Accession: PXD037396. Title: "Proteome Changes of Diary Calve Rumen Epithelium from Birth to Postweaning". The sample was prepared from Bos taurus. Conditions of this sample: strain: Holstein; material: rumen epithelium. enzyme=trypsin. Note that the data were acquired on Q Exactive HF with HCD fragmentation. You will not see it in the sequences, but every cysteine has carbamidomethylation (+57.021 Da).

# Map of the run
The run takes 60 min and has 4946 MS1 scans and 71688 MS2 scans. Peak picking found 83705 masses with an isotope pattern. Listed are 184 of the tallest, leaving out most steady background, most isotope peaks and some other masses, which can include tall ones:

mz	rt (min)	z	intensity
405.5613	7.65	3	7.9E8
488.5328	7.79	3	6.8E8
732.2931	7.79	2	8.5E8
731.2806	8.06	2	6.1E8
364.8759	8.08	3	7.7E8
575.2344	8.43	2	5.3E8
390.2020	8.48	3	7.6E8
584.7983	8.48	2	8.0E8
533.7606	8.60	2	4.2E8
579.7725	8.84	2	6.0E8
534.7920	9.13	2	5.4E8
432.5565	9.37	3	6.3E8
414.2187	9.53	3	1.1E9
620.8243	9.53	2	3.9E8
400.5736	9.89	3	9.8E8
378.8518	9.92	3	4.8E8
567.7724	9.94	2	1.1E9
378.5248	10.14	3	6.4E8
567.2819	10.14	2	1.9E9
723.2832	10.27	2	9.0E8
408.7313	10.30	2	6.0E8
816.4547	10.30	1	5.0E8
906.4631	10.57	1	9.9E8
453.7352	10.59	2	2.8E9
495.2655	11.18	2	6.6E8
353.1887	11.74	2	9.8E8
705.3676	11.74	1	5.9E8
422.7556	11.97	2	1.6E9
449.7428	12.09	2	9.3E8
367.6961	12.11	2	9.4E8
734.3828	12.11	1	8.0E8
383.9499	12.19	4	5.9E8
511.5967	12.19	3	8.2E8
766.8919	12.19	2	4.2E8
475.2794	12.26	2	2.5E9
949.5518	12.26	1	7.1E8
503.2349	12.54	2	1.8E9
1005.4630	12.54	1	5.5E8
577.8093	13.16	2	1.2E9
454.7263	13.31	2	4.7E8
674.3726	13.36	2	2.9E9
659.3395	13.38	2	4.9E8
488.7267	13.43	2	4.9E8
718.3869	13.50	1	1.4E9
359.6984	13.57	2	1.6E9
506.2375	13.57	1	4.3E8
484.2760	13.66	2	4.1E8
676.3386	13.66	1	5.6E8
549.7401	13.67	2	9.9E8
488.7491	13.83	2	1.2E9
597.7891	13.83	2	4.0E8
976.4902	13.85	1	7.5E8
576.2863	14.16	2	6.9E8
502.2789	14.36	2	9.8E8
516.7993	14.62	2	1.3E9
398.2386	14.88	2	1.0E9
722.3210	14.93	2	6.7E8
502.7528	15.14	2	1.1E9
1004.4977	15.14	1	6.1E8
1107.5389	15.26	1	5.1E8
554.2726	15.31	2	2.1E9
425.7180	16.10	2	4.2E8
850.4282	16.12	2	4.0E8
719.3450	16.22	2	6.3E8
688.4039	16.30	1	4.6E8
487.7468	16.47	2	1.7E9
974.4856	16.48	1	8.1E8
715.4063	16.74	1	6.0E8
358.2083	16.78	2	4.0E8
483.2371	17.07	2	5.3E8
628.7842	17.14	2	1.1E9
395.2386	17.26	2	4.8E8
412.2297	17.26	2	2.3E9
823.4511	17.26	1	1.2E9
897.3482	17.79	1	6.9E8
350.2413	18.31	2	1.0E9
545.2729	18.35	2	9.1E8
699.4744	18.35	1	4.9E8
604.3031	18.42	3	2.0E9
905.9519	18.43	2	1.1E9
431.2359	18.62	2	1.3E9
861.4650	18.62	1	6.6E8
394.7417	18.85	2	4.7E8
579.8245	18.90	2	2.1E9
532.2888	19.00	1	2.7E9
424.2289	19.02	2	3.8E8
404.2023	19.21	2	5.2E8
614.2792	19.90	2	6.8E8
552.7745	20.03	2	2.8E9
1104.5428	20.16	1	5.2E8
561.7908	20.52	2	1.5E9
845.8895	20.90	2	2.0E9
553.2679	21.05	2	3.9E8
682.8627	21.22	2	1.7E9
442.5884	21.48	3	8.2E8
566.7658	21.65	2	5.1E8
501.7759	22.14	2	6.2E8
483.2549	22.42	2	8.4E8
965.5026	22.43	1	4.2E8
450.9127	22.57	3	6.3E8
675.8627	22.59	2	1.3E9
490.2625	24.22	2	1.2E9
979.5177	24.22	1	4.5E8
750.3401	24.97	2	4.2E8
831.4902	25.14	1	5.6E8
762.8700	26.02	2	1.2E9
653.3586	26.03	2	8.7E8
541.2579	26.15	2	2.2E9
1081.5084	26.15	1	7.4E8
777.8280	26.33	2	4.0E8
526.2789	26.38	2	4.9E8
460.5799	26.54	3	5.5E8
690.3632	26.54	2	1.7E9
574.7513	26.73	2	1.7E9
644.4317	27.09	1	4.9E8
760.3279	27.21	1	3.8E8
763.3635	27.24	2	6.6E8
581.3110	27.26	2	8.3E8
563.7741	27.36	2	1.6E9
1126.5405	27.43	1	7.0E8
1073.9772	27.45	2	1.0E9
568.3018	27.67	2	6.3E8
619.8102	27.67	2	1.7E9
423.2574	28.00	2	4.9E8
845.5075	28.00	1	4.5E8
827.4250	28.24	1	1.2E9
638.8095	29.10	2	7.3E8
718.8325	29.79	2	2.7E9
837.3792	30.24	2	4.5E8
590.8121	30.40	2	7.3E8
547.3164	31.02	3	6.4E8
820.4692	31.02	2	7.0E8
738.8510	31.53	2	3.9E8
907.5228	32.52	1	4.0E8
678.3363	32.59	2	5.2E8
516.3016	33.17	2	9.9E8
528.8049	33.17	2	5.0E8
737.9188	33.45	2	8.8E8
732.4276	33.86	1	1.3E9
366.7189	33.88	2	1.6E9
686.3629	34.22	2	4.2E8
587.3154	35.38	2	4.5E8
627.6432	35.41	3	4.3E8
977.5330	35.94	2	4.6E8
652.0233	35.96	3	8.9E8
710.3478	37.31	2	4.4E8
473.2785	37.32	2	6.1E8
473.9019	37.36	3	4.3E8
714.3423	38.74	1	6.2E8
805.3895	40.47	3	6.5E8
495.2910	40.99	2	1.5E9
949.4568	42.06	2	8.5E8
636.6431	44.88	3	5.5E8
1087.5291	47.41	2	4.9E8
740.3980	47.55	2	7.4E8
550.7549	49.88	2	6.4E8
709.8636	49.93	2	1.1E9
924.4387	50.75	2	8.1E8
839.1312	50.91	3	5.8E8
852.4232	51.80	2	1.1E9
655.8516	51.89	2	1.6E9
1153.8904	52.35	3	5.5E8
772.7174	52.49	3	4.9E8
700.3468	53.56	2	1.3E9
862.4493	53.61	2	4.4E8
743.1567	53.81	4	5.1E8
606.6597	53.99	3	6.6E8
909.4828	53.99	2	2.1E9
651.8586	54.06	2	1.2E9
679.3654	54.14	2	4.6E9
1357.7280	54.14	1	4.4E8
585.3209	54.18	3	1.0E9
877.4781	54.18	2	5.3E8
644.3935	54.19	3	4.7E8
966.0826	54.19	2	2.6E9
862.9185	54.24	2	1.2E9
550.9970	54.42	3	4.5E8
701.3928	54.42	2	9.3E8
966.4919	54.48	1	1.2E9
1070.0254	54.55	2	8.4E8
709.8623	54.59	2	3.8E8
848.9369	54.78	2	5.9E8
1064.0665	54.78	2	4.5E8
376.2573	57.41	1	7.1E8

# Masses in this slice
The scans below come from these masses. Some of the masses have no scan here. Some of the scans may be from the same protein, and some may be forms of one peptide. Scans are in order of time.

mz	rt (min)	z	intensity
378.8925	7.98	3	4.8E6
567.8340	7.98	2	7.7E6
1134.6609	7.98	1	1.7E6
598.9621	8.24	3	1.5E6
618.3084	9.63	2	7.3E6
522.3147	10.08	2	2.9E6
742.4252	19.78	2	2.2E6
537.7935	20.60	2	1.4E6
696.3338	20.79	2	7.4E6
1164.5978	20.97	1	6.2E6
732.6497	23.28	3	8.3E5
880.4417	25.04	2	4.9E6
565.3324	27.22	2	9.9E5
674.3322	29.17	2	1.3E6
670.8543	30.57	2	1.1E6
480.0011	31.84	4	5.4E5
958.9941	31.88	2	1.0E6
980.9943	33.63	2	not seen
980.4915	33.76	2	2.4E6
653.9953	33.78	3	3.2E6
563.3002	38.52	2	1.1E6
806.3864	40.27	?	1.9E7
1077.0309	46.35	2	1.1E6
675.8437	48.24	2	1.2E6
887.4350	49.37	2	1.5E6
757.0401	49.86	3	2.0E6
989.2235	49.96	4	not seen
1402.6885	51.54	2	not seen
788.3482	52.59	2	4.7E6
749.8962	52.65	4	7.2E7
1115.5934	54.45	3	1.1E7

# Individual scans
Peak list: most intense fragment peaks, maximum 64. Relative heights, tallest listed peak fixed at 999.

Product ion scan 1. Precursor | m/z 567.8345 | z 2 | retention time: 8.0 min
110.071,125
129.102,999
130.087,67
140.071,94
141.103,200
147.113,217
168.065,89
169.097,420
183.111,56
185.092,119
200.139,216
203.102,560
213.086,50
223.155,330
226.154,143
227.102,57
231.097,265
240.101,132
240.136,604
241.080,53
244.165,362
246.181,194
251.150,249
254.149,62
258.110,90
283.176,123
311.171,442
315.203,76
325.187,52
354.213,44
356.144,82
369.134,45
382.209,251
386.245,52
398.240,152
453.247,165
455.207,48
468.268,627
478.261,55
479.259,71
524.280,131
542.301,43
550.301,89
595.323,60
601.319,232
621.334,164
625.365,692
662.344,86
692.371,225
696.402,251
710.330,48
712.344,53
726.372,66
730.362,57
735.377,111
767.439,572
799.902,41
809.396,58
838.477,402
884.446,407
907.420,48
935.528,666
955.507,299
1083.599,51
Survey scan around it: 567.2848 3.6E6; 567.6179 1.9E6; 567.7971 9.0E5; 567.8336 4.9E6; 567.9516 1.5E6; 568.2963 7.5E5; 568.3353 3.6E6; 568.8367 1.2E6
Peptide call: AKPAAAPAAAAPK [99%]
Peaks accounted for: y(1)-H2O = 129.102, y(1)-NH3 = 130.087, y(1) = 147.113, b(2)-NH3 = 183.111, b(2) = 200.139, y(2)-H2O = 226.154, internal-PAA = 240.136, y(2) = 244.165, internal-PAAA = 311.171, y(3) = 315.203, internal-PAAAA = 382.209, y(11)²⁺ = 468.268, internal-PAAAPA = 479.259, y(7) = 625.365, y(8) = 696.402, y(9) = 767.439, y(10) = 838.477, y(11) = 935.528
Probable co-eluting peptide: TEEQEKPKEPEEVK/3 at m/z 567.28, with b(2) = 231.097, y(2) = 246.181, y(5) = 601.319, y(6) = 730.362, y(8) = 955.507, y(9) = 1083.599

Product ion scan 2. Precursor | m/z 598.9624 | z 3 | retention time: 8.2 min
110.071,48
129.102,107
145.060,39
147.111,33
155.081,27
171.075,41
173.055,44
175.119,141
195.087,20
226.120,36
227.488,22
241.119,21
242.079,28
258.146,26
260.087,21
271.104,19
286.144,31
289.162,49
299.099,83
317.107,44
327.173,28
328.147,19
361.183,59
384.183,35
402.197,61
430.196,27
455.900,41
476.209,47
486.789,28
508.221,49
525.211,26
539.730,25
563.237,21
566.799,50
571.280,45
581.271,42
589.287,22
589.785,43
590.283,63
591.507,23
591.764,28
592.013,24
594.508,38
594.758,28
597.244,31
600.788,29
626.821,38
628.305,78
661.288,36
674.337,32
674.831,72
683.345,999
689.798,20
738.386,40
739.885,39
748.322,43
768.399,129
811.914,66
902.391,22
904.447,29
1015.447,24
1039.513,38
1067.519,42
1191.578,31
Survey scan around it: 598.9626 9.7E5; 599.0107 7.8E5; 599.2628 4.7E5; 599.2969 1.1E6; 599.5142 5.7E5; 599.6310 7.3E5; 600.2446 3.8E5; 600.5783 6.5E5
Peptide call: GDSGLP[+15.9949]GRP[+15.9949]GP[+15.9949]KGPP[+15.9949]GER [70%] / GDSGLP[+15.9949]GRP[+15.9949]GP[+15.9949]KGP[+15.9949]PGER [5%]
Same sequence; the site is what is uncertain.
Peaks accounted for (top candidate): a(2) = 145.060, internal-GP = 155.081, internal-P[+15.9949]G = 171.075, b(2) = 173.055, y(1) = 175.119, b(3)-H2O = 242.079, internal-SGL = 258.146, b(3) = 260.087, y(5)²⁺ = 286.144, b(4)-H2O = 299.099, b(4) = 317.107, y(3) = 361.183, a(5) = 402.197, b(5) = 430.196, y(5) = 571.280, y(12)²⁺ = 626.821, y(6) = 628.305, y(13)-H2O²⁺ = 674.337, y(13)-NH3²⁺ = 674.831, y(13)²⁺ = 683.345, y(7)-H2O = 738.386, y(14)²⁺ = 739.885, y(15)²⁺ = 768.399, y(16)²⁺ = 811.914, y(10) = 1039.513

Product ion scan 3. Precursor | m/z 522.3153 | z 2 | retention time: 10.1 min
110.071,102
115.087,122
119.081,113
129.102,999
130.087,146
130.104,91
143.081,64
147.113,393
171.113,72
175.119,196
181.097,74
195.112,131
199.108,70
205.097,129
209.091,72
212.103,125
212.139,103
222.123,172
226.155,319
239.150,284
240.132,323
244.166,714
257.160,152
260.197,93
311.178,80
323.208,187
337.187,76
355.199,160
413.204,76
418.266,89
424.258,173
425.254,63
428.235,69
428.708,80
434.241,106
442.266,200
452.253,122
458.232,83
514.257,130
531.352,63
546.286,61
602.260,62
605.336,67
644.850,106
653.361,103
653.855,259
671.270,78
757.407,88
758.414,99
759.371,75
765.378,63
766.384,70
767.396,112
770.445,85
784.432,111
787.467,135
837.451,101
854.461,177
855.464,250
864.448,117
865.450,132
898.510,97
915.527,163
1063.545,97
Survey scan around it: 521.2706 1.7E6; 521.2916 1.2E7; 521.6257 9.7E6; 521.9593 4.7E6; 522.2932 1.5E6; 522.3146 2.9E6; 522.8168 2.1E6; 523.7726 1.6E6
Peptide call: KQQQLSALK [99%]
Peaks accounted for: y(1)-H2O = 129.102, y(1)-NH3 = 130.087, y(1)-H2O+i = 130.104, y(1) = 147.113, b(2)-H2O = 239.150, b(2)-NH3 = 240.132, b(2) = 257.160, y(2) = 260.197, y(4) = 418.266, y(5) = 531.352, y(7)-NH3 = 770.445, b(7) = 784.432, y(7) = 787.467, y(8) = 915.527

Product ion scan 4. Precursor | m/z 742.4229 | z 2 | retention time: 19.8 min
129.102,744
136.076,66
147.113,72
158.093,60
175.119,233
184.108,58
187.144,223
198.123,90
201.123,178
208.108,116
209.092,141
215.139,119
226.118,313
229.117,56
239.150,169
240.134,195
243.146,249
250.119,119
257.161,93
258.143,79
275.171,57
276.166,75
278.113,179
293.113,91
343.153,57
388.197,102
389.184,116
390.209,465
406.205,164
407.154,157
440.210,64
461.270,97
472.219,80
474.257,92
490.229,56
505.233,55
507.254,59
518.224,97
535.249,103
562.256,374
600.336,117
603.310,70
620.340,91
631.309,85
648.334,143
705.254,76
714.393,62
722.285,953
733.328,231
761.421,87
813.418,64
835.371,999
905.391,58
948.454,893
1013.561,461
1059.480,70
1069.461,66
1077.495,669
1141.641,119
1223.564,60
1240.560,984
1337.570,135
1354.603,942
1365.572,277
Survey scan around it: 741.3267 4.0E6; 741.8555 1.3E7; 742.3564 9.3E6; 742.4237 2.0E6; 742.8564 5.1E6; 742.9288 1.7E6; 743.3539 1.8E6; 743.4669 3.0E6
Peptide call: TLQKPENVISVQK [90%]
Peaks accounted for: y(1)-H2O = 129.102, y(1) = 147.113, a(2) = 187.144, b(2) = 215.139, y(2)-H2O = 257.161, y(2)-NH3 = 258.143, y(2) = 275.171, y(4) = 461.270, y(9) = 1013.561
Probable co-eluting peptide: KNYELLCGDNTR/2 at m/z 741.85, with y(1) = 175.119, b(2) = 243.146, y(2) = 276.166, y(3) = 390.209, b(3) = 406.205, y(4) = 505.233, b(4) = 535.249, y(5) = 562.256, b(5) = 648.334, y(6) = 722.285, b(6) = 761.421, y(7) = 835.371, y(8) = 948.454, y(9) = 1077.495, y(10) = 1240.560, y(11) = 1354.603

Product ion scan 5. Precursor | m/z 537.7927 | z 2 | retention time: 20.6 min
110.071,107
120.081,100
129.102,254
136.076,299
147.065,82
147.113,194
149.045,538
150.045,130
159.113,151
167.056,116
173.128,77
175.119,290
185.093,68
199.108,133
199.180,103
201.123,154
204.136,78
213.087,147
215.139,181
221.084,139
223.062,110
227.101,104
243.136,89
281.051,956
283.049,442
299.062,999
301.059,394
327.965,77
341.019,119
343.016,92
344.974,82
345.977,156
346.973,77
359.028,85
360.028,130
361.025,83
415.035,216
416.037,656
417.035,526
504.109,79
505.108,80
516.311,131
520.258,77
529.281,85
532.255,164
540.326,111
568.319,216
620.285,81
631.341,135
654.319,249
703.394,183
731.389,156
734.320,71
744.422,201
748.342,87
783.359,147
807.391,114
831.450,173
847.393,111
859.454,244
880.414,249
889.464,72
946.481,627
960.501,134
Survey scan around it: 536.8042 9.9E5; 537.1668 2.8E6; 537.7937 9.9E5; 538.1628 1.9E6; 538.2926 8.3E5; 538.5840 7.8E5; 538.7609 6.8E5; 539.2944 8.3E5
Peptide call: KSDIDELVR [90%]
Peaks accounted for: y(1) = 175.119, b(2)-NH3 = 199.108, y(4) = 516.311, precursor-NH3²⁺ = 529.281, y(5) = 631.341, y(6) = 744.422, y(7) = 859.454, y(8) = 946.481

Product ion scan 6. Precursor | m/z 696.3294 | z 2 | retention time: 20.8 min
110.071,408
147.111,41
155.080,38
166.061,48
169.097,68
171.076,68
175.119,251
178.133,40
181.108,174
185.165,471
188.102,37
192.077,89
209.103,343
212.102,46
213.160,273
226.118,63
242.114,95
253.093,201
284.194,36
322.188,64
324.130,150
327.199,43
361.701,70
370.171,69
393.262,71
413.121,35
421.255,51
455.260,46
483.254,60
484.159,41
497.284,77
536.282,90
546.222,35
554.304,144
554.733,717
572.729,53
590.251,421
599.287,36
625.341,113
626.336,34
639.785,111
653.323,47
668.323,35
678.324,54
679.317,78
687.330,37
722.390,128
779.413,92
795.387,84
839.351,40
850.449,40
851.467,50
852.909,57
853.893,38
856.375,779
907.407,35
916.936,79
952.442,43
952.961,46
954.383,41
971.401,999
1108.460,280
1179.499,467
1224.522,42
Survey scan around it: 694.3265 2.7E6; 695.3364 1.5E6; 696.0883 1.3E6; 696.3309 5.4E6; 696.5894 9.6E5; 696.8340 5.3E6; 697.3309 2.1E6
Peptide call: LVAHDCPNYFR [99%]
Peaks accounted for: imm(H) = 110.071, y(1) = 175.119, internal-AH-CO = 181.108, a(2) = 185.165, internal-AH = 209.103, internal-PN = 212.102, b(2) = 213.160, internal-HD = 253.093, b(3) = 284.194, y(2) = 322.188, internal-AHD = 324.130, a(4) = 393.262, internal-HDC = 413.121, b(4) = 421.255, internal-AHDC = 484.159, b(5) = 536.282, y(8)-NH3²⁺ = 546.222, y(8)²⁺ = 554.733, y(9)²⁺ = 590.251, y(4) = 599.287, y(10)²⁺ = 639.785, y(5)-NH3 = 679.317, precursor-H2O²⁺ = 687.330, y(6)-NH3 = 839.351, y(6) = 856.375, b(8) = 907.407, y(7)-NH3 = 954.383, y(7) = 971.401, y(8) = 1108.460, y(9) = 1179.499

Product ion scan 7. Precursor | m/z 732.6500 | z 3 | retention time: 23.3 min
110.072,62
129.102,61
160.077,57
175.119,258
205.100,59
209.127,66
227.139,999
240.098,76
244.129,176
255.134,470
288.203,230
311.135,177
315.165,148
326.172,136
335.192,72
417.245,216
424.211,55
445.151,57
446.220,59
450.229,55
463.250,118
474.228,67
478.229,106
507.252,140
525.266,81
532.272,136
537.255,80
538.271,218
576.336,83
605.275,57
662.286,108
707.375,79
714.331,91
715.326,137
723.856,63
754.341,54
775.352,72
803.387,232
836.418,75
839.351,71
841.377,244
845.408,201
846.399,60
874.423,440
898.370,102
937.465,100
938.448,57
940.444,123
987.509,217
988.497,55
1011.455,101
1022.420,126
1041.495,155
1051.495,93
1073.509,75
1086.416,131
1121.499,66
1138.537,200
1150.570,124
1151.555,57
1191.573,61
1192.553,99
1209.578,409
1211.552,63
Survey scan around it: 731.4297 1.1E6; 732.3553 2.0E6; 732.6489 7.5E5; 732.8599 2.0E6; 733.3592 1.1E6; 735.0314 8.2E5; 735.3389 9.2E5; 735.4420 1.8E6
Peptide call: MTVDEHGQLVSCSM[+15.9949]DDTVR [90%]
Peaks accounted for: imm(H) = 110.072, y(1) = 175.119, a(2) = 205.100, y(7)-CH4SO = 775.352, y(7) = 839.351, b(8) = 898.370, b(9) = 1011.455, y(9)-CH4SO = 1022.420, y(9) = 1086.416
Probable co-eluting peptide: SGVAYIAAPSGSAADK/2 at m/z 732.87, with b(3) = 244.129, b(4) = 315.165, b(5) = 478.229, y(9) = 803.387, y(10) = 874.423, y(11) = 987.509, y(12) = 1150.570

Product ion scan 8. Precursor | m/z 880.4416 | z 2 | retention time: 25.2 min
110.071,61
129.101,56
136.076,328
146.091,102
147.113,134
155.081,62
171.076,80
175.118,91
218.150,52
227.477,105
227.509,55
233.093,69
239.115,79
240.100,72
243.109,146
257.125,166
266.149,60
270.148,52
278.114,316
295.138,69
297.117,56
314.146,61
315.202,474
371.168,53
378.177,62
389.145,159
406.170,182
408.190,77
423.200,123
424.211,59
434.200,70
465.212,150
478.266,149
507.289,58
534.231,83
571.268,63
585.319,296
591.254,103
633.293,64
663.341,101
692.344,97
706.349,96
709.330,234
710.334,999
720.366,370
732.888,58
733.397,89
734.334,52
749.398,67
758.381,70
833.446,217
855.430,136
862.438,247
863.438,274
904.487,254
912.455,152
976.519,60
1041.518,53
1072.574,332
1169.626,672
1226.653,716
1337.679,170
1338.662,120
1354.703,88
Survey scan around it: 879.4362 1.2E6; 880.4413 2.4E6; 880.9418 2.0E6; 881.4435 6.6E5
Peptide call: YNQQGPPAALGGQYPAK [99%]
Peaks accounted for: y(1)-H2O = 129.101, imm(Y) = 136.076, y(1) = 147.113, internal-GP = 155.081, y(2) = 218.150, internal-NQ = 243.109, internal-QQ = 257.125, internal-PPA = 266.149, b(2) = 278.114, internal-QQG = 314.146, y(3) = 315.202, internal-NQQ = 371.168, a(3) = 378.177, b(3)-NH3 = 389.145, b(3) = 406.170, y(4) = 478.266, internal-PPAALG = 507.289, b(4) = 534.231, y(12)²⁺ = 585.319, b(5) = 591.254, y(6) = 663.341, y(7) = 720.366, y(8) = 833.446, y(9) = 904.487, y(11) = 1072.574, y(12) = 1169.626, y(13) = 1226.653, y(14)-NH3 = 1337.679, y(14) = 1354.703

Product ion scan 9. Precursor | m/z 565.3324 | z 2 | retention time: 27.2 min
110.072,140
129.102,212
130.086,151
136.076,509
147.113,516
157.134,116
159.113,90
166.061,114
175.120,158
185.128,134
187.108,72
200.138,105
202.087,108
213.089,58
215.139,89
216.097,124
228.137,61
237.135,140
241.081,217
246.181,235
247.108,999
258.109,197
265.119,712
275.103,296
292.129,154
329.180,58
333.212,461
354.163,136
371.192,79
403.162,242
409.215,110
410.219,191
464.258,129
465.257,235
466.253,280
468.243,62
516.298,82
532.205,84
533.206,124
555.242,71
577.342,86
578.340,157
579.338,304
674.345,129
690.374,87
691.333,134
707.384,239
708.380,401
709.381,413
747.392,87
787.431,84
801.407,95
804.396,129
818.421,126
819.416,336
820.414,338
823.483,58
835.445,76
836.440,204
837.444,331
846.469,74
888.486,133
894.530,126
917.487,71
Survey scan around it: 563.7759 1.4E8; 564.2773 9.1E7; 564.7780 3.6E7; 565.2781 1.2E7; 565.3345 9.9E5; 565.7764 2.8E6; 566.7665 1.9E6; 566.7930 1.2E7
Peptide call: ALVVSVNVNSK [90%]
Peaks accounted for: y(1)-H2O = 129.102, y(1)-NH3 = 130.086, y(1) = 147.113, a(2) = 157.134, b(2) = 185.128, y(9)-H2O²⁺ = 464.258, y(7) = 747.392, y(8) = 846.469

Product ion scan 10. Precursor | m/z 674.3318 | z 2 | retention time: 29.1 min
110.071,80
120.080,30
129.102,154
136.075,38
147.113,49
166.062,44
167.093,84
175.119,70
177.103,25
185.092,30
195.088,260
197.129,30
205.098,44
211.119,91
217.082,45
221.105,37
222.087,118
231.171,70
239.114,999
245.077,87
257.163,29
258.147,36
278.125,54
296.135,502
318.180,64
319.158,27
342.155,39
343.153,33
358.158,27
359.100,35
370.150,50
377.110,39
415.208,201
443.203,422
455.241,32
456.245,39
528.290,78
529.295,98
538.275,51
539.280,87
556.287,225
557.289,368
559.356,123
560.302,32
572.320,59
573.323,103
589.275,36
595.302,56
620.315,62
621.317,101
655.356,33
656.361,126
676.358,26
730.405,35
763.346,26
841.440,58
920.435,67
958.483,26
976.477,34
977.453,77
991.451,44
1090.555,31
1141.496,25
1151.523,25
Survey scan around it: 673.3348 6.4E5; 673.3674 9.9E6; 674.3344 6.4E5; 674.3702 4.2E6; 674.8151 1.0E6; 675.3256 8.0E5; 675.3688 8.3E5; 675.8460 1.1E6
Peptide call: CSELQGIGLNEK [90%]
Peaks accounted for: y(1)-H2O = 129.102, y(1) = 147.113, y(2)-H2O = 258.147, b(3)-H2O = 359.100, b(3) = 377.110, y(5) = 560.302, y(6)-NH3 = 656.361, y(7) = 730.405, y(8)-NH3 = 841.440, b(9) = 958.483

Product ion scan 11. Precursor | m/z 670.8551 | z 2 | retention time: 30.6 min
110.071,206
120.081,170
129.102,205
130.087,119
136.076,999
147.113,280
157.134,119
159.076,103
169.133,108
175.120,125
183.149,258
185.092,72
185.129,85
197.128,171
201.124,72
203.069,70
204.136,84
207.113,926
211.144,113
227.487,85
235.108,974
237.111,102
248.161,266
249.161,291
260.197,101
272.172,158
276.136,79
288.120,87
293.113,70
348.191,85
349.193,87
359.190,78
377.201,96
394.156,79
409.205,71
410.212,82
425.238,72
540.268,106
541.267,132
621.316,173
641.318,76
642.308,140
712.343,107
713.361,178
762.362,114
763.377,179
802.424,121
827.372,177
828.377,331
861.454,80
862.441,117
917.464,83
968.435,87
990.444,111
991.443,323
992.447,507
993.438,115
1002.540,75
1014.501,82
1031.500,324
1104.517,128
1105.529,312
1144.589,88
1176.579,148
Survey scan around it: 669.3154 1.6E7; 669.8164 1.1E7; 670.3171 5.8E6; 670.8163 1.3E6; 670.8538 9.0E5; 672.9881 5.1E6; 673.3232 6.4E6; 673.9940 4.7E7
Peptide call: VPINDGN[+0.9840]GEAILK [95%]
Peaks accounted for: y(1)-H2O = 129.102, y(1)-NH3 = 130.087, y(1) = 147.113, a(2) = 169.133, b(2) = 197.128, y(2) = 260.197, y(12)²⁺ = 621.316, y(8) = 802.424, y(9) = 917.464, b(10) = 968.435, y(10) = 1031.500, y(11) = 1144.589, b(12)-H2O = 1176.579

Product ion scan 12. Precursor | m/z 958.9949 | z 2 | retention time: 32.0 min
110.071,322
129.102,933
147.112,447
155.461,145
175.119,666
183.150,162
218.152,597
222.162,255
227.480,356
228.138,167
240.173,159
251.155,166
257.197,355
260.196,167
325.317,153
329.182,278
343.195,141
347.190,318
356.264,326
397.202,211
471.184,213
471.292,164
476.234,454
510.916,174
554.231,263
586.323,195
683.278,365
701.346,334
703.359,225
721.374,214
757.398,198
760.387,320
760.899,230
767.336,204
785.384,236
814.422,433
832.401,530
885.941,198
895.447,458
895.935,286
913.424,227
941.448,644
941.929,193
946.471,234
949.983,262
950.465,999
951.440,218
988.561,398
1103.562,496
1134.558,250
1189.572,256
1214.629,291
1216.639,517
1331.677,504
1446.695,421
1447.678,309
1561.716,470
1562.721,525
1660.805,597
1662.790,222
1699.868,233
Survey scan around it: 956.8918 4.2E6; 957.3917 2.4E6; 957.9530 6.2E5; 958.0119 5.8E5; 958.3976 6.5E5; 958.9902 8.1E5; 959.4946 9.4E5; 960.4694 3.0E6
Peptide call: KKVDDDLGTIENLEEAK [99%]
Peaks accounted for: y(1)-H2O = 129.102, y(1) = 147.112, y(2) = 218.152, b(2)-NH3 = 240.173, b(2) = 257.197, y(3)-H2O = 329.182, internal-KVD = 343.195, y(3) = 347.190, b(3) = 356.264, b(4) = 471.292, y(4) = 476.234, b(5) = 586.323, b(6) = 701.346, y(6) = 703.359, b(13)²⁺ = 721.374, b(7) = 814.422, y(7) = 832.401, b(16)²⁺ = 885.941, precursor-H2O²⁺ = 949.983, precursor-NH3²⁺ = 950.465, y(10) = 1103.562, b(11) = 1214.629, y(11) = 1216.639, y(12) = 1331.677, y(13) = 1446.695, y(14) = 1561.716, y(14)+i = 1562.721, y(15) = 1660.805, b(15) = 1699.868

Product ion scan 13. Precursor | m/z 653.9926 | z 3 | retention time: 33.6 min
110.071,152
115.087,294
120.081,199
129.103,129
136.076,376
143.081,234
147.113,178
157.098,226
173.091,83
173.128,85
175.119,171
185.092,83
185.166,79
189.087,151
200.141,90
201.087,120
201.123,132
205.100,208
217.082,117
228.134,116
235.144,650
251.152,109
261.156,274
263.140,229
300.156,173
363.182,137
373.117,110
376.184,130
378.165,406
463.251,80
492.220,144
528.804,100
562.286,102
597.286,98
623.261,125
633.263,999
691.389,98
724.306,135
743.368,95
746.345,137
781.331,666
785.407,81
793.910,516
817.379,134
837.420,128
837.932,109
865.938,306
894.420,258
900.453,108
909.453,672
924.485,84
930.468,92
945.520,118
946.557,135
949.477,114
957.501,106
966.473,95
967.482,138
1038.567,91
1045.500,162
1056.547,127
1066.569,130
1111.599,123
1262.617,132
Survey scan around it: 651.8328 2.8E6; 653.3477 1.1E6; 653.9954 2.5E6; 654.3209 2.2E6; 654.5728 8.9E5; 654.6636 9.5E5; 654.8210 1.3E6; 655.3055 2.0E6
Peptide call: AASGSPARPATVLGTMEMGR [99%]
Peaks accounted for: a(2) = 115.087, b(2) = 143.081, y(1) = 175.119, y(3) = 363.182, y(4) = 492.220, y(5) = 623.261, y(6) = 724.306, y(7) = 781.331, y(15)-NH3²⁺ = 785.407, y(15)²⁺ = 793.910, y(16)²⁺ = 837.420, y(17)²⁺ = 865.938, y(8) = 894.420, y(18)-H2O²⁺ = 900.453, y(18)²⁺ = 909.453, b(11)-H2O = 949.477, b(11) = 967.482, a(12) = 1038.567, b(12) = 1066.569, y(12) = 1262.617

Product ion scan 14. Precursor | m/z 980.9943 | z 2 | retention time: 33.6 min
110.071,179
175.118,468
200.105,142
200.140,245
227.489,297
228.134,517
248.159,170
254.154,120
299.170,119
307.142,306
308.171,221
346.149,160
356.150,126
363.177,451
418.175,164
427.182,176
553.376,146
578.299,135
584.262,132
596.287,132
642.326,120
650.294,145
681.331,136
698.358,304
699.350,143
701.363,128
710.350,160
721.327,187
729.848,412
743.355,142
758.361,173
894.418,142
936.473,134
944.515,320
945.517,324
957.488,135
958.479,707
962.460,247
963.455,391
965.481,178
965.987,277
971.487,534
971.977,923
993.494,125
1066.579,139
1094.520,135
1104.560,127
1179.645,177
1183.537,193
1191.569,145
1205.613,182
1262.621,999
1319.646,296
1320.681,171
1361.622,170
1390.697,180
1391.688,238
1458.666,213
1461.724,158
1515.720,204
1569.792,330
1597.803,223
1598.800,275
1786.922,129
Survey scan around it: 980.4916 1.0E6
Peptide call: AASGSPARPATVLGTMEMGR with an M+1 precursor [90%]
Peaks accounted for: y(1) = 175.118, y(3)-NH3 = 346.149, b(5)-H2O = 356.150, y(3) = 363.177, b(8)-NH3 = 681.331, b(8) = 698.358, y(13)-NH3²⁺ = 701.363, y(8) = 894.418, y(19)-NH3²⁺ = 936.473, precursor-H2O²⁺ = 971.487, precursor-NH3²⁺ = 971.977, y(9) = 993.494, b(12) = 1066.579, y(10) = 1094.520, b(13) = 1179.645, y(12) = 1262.621, b(15)-NH3 = 1320.681, y(15)-NH3 = 1569.792, b(17) = 1597.803, b(17)+i = 1598.800

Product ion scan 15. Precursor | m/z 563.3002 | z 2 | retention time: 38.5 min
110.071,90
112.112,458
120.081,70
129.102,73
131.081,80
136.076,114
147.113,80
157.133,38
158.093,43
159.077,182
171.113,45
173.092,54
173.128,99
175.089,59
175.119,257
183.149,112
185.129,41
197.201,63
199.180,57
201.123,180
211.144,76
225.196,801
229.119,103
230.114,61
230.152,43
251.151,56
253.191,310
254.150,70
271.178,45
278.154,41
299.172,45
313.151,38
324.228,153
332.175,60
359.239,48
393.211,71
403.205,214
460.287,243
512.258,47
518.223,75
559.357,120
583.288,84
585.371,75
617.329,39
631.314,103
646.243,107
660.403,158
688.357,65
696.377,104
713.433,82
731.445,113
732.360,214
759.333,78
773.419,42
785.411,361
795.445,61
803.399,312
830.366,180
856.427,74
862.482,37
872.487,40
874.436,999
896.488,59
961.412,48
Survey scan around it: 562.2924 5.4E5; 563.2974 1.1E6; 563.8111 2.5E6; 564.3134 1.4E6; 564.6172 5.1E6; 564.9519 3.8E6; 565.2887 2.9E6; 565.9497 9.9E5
Peptide call: SAATVIAYAMK [90%]
Peaks accounted for: y(1)-H2O = 129.102, a(2) = 131.081, imm(Y) = 136.076, y(1) = 147.113, b(2) = 159.077, b(3) = 230.114, y(2) = 278.154, b(4)-H2O = 313.151, y(4) = 512.258, y(5) = 583.288, y(6) = 696.377, y(7) = 795.445, y(8) = 896.488

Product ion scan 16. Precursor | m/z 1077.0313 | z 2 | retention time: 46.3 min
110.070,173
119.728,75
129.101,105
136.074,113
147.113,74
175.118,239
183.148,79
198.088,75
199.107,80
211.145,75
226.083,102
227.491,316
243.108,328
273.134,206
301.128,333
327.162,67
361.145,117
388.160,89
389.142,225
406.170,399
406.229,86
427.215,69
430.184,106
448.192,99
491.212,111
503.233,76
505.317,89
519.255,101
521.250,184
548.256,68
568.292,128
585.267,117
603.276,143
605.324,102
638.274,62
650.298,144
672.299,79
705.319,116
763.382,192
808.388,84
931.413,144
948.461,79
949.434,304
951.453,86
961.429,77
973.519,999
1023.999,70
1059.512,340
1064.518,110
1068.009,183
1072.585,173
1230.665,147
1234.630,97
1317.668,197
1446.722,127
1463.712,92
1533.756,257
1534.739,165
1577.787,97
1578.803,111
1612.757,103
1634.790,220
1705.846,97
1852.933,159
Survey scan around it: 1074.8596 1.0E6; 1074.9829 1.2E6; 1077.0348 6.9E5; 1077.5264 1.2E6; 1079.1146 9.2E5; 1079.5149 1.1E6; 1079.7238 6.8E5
Peptide call: QNYLTSESGTVPLLEDTASK [99%]
Peaks accounted for: y(1)-H2O = 129.101, imm(Y) = 136.074, y(1) = 147.113, internal-PL-CO = 183.148, internal-PL = 211.145, b(2)-NH3 = 226.083, b(2) = 243.108, b(3)-H2O = 388.160, b(3)-NH3 = 389.142, b(3) = 406.170, y(4) = 406.229, b(4) = 519.255, y(5) = 521.250, internal-PLLED = 568.292, b(5)-NH3 = 603.276, y(6) = 650.298, y(7) = 763.382, y(9) = 973.519, y(10) = 1072.585, y(12) = 1230.665, y(14) = 1446.722, y(15) = 1533.756, y(16) = 1634.790

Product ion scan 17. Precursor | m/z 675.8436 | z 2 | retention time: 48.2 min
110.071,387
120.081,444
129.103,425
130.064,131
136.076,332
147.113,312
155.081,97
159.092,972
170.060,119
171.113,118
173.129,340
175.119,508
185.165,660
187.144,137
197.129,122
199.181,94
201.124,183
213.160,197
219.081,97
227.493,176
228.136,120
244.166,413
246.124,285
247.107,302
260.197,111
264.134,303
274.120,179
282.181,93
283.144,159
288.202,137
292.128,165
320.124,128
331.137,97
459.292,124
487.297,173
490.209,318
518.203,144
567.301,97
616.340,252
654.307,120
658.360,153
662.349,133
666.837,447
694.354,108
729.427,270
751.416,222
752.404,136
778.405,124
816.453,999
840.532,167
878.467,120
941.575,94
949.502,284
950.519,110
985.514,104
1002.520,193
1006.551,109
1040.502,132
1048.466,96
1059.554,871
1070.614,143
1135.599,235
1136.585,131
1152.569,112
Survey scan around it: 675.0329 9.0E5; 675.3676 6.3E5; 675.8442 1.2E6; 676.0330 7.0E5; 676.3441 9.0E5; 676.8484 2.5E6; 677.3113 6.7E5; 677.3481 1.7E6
Peptide call: QYGWSLEQALR [99%]
Peaks accounted for: imm(Y) = 136.076, imm(W) = 159.092, internal-SL-CO = 173.129, y(1) = 175.119, internal-SL = 201.124, a(2) = 264.134, b(2)-H2O = 274.120, y(2) = 288.202, b(2) = 292.128, b(3)-H2O = 331.137, y(4) = 487.297, b(4)-NH3 = 518.203, y(5) = 616.340, precursor-H2O²⁺ = 666.837, y(6) = 729.427, y(7) = 816.453, y(8)-NH3 = 985.514, y(9) = 1059.554

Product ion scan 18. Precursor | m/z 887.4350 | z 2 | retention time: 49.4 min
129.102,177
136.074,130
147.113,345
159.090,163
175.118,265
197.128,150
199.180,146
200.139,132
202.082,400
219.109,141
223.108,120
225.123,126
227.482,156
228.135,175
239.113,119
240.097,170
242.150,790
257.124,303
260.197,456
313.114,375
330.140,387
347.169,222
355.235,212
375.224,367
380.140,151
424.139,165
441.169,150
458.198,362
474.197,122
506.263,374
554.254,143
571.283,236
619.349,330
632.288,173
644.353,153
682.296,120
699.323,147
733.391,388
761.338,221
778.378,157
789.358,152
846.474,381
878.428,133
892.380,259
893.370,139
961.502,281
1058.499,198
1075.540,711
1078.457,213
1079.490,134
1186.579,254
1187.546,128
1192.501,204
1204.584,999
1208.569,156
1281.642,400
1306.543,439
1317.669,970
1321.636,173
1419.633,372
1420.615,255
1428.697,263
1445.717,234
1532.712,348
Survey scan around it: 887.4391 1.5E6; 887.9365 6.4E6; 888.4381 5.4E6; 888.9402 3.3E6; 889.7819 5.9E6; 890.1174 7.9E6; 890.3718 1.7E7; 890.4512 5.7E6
Peptide call: IQILNNWMEAQEER [99%]
Peaks accounted for: imm(W) = 159.090, y(1) = 175.118, b(2)-NH3 = 225.123, b(2) = 242.150, b(3) = 355.235, y(6) = 761.338, precursor-H2O²⁺ = 878.428, y(7) = 892.380, y(8) = 1078.457, y(9) = 1192.501, y(10) = 1306.543, y(11) = 1419.633, y(12) = 1532.712
Probable co-eluting peptide: SNQQLENDLNLMDIK/2 at m/z 887.94, with y(1) = 147.113, b(2) = 202.082, y(2) = 260.197, b(3) = 330.140, y(3) = 375.224, b(4) = 458.198, y(4) = 506.263, b(5) = 571.283, y(5) = 619.349, y(6) = 733.391, y(7) = 846.474, y(8) = 961.502, y(9) = 1075.540, y(10) = 1204.584, y(11) = 1317.669, y(12) = 1445.717

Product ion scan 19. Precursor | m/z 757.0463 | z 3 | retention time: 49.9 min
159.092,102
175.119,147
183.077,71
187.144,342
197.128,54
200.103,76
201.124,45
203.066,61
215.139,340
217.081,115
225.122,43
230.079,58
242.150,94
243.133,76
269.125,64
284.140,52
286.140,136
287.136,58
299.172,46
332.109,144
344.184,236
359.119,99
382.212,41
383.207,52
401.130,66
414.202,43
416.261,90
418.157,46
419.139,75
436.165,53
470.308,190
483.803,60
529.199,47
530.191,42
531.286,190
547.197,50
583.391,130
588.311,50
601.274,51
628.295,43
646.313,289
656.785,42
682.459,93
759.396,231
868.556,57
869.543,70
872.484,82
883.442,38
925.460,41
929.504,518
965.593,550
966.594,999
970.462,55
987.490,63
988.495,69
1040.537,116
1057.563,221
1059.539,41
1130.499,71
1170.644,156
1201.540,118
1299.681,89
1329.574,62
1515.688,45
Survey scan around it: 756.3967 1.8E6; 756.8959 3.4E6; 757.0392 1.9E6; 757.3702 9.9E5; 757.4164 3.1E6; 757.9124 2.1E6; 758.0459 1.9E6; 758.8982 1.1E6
Peptide call: AQSLLQLWQACSSAHAEAAAR [99%]
Peaks accounted for: imm(W) = 159.092, y(1) = 175.119, b(2)-NH3 = 183.077, b(2) = 200.103, b(3)-H2O = 269.125, b(3) = 287.136, b(4)-H2O = 382.212, y(6) = 588.311, y(12)²⁺ = 601.274, y(13)-NH3²⁺ = 656.785, y(9) = 883.442, y(10) = 970.462, y(11) = 1130.499, y(12) = 1201.540, y(14) = 1515.688
Probable co-eluting peptide: TDDSQPWVLPVVR/2 at m/z 756.39, with b(2) = 217.081, b(3) = 332.109, b(4) = 419.139, y(4) = 470.308, b(5) = 547.197, y(5) = 583.391, y(6) = 682.459, y(8) = 965.593

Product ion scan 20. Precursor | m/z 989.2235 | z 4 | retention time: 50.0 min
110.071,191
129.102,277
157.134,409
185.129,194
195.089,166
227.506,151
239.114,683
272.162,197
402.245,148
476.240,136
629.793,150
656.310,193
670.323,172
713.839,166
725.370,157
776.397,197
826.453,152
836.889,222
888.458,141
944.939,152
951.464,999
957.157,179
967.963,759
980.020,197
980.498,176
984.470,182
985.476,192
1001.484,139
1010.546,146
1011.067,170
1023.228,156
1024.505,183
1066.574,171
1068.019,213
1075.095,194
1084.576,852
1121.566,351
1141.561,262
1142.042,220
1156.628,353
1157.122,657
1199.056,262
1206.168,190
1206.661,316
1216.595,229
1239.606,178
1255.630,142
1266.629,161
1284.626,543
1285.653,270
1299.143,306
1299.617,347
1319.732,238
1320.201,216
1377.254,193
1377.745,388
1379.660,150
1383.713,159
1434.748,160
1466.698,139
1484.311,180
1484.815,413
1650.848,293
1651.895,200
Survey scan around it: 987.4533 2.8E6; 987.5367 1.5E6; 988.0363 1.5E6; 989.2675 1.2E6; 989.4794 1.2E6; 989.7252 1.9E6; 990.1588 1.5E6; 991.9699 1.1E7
Peptide call: THSDSKPYGPTSVSLDFSLPGMEHVYGIPEHADNLR [90%]
Peaks accounted for: imm(H) = 110.071, b(2) = 239.114, y(3) = 402.245, y(8)²⁺ = 476.240, b(12)²⁺ = 629.793, b(6) = 656.310, b(13)-H2O²⁺ = 670.323, b(14)-H2O²⁺ = 713.839, y(6) = 725.370, b(16)²⁺ = 836.889, b(18)-H2O²⁺ = 944.939, y(8) = 951.464, y(17)²⁺ = 967.963, b(19)-H2O²⁺ = 1001.484, y(18)²⁺ = 1024.505, y(19)²⁺ = 1068.019, y(10) = 1121.566, y(20)²⁺ = 1141.561, y(21)²⁺ = 1199.056, y(22)²⁺ = 1255.630, y(11)-H2O = 1266.629, y(11) = 1284.626, y(23)²⁺ = 1299.143, y(12) = 1383.713

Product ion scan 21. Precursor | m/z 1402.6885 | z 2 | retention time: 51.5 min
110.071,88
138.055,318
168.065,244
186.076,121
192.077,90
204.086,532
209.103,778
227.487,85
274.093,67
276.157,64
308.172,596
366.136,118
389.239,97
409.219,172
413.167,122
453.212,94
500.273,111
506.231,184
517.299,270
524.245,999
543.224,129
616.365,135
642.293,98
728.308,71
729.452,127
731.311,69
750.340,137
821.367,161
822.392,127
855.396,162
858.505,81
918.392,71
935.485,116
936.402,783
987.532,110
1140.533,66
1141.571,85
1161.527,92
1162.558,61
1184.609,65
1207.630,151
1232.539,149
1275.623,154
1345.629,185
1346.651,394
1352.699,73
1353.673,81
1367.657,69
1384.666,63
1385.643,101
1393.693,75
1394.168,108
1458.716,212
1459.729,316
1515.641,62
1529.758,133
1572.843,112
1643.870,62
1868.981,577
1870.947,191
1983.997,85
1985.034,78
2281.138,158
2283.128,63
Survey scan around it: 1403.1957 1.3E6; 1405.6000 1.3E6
Peptide call: AHVTDPEADPQALLACQEELVQLEK [99%]
Peaks accounted for: imm(H) = 110.071, b(2) = 209.103, y(2) = 276.157, b(3) = 308.172, y(3) = 389.239, b(4) = 409.219, internal-DPEA = 413.167, internal-HVTD = 453.212, y(4)-NH3 = 500.273, b(5)-H2O = 506.231, y(4) = 517.299, b(5) = 524.245, y(5) = 616.365, y(6) = 729.452, b(7) = 750.340, b(8) = 821.367, y(7) = 858.505, b(9)-H2O = 918.392, b(9) = 936.402, y(8) = 987.532, b(11) = 1161.527, b(12) = 1232.539, y(10) = 1275.623, b(13) = 1345.629, y(11) = 1346.651, precursor-H2O²⁺ = 1393.693, precursor-NH3²⁺ = 1394.168, b(14) = 1458.716, y(12) = 1459.729, b(15) = 1529.758, y(13) = 1572.843, y(14) = 1643.870, y(16) = 1868.981, y(17) = 1983.997, y(20) = 2281.138

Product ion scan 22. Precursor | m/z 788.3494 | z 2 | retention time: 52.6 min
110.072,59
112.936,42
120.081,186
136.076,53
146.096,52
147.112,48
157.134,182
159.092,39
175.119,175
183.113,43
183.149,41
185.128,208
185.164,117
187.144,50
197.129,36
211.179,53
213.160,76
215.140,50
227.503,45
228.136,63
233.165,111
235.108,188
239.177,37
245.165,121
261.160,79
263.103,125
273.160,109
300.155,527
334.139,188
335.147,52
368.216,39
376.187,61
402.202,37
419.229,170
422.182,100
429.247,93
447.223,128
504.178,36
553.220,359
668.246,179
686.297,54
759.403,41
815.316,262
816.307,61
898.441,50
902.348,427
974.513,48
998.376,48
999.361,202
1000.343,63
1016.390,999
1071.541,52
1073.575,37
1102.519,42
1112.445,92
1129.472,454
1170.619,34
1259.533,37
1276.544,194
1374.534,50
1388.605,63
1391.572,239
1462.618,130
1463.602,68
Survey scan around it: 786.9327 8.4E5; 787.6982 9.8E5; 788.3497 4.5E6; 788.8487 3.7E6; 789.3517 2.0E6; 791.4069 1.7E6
Peptide call: IADFLNSFDMSCR [99%]
Peaks accounted for: imm(F) = 120.081, a(2) = 157.134, y(1) = 175.119, b(2) = 185.128, internal-LN = 228.136, internal-FL-CO = 233.165, internal-SF = 235.108, internal-FL = 261.160, internal-DF = 263.103, b(3) = 300.155, internal-ADF = 334.139, y(2) = 335.147, internal-DFL = 376.187, a(4) = 419.229, y(3) = 422.182, b(4) = 447.223, y(4) = 553.220, y(5) = 668.246, y(6) = 815.316, y(7) = 902.348, y(8)-H2O = 998.376, y(8)-NH3 = 999.361, y(8) = 1016.390, y(9)-NH3 = 1112.445, y(9) = 1129.472, y(10) = 1276.544, y(11)-NH3 = 1374.534, y(11) = 1391.572, y(12) = 1462.618

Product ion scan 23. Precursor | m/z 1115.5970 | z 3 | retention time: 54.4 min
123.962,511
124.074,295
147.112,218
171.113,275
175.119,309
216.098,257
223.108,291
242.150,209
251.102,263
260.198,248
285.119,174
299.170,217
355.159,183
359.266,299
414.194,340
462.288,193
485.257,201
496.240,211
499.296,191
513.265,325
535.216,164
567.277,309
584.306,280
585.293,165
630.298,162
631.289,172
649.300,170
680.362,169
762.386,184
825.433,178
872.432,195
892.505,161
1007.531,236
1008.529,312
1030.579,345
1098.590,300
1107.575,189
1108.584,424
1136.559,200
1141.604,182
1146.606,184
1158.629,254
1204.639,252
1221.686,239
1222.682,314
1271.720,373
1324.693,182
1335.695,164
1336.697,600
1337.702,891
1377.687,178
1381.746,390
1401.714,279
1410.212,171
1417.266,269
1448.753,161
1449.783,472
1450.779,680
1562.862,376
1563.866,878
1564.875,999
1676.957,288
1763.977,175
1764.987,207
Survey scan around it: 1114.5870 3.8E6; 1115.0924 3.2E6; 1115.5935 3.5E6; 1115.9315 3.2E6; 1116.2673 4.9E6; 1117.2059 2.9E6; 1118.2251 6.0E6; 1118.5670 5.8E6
Peptide call: VADNLAIQLTAVTDDKYEILQSVDDAAIVIK [90%]
Peaks accounted for: y(1) = 147.112, b(2) = 171.113, y(2) = 260.198, internal-NLA = 299.170, y(3) = 359.266, b(5)-NH3 = 496.240, b(5) = 513.265, b(6)-NH3 = 567.277, b(6) = 584.306, b(7)-NH3 = 680.362, b(8) = 825.433, y(10) = 1030.579, y(11)-NH3 = 1141.604, y(11) = 1158.629, y(12) = 1271.720, y(24)²⁺ = 1324.693, b(26)²⁺ = 1401.714

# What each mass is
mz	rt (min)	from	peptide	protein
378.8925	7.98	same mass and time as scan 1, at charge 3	AKPAAAPAAAAPK	DLST
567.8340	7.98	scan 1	AKPAAAPAAAAPK	DLST
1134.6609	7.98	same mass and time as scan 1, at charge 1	AKPAAAPAAAAPK	DLST
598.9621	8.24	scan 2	GDSGLP[+15.9949]GRP[+15.9949]GP[+15.9949]KGPP[+15.9949]GER (uncertain)	COL4A2, if the peptide is right
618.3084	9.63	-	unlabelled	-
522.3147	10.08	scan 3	KQQQLSALK	MYH10
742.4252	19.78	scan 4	TLQKPENVISVQK	SYNE2
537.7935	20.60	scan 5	KSDIDELVR	SYNE2
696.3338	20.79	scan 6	LVAHDCPNYFR	AKR7A2
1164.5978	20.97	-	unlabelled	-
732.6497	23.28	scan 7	MTVDEHGQLVSCSM[+15.9949]DDTVR	WDR1
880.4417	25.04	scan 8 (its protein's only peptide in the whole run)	YNQQGPPAALGGQYPAK	DMKN (rests on one peptide)
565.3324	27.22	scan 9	ALVVSVNVNSK	SYNE2
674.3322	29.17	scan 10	CSELQGIGLNEK	SYNE2
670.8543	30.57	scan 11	VPINDGN[+0.9840]GEAILK	C3
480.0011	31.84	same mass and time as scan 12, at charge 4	KKVDDDLGTIENLEEAK	MYH10
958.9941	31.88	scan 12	KKVDDDLGTIENLEEAK	MYH10
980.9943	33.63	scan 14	AASGSPARPATVLGTMEMGR with an M+1 precursor	AKR7A2
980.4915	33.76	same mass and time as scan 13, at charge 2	AASGSPARPATVLGTMEMGR	AKR7A2
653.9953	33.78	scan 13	AASGSPARPATVLGTMEMGR	AKR7A2
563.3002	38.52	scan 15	SAATVIAYAMK	SSH3
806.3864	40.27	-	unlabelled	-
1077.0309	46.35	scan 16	QNYLTSESGTVPLLEDTASK	SYNE2
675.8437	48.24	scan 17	QYGWSLEQALR	SSH3
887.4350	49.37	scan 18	IQILNNWMEAQEER	SYNE2
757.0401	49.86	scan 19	AQSLLQLWQACSSAHAEAAAR	SYNE2
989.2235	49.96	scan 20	THSDSKPYGPTSVSLDFSLPGMEHVYGIPEHADNLR	GANAB
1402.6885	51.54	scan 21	AHVTDPEADPQALLACQEELVQLEK	SYNE2
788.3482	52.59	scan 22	IADFLNSFDMSCR	BRK1
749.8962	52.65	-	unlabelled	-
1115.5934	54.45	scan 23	VADNLAIQLTAVTDDKYEILQSVDDAAIVIK	ILF3

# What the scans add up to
- Scans 3 and 12: 2 peptides of Myosin-10 (MYH10, Q27991). These scans cover residues 809-817 and 1378-1394 of its 1976 residues.
- Scans 4, 5, 9, 10, 16, 18, 19 and 21: 8 peptides of Nesprin-2 (SYNE2, F1MF78). These scans cover residues 5184-5197, 5200-5212, 5236-5255, 5385-5405, 5592-5603, 5698-5706, 6639-6649 and 6718-6742 of its 6920 residues.
- Scans 6, 13 and 14: 2 peptides of Aldo-keto reductase family 7 member A2 (AKR7A2, A0AAA9S338). These scans cover residues 149-168 and 468-478 of its 478 residues.
- Scans 15 and 17: 2 peptides of protein-serine/threonine phosphatase (SSH3, A6QLP9). These scans cover residues 418-439 of its 649 residues.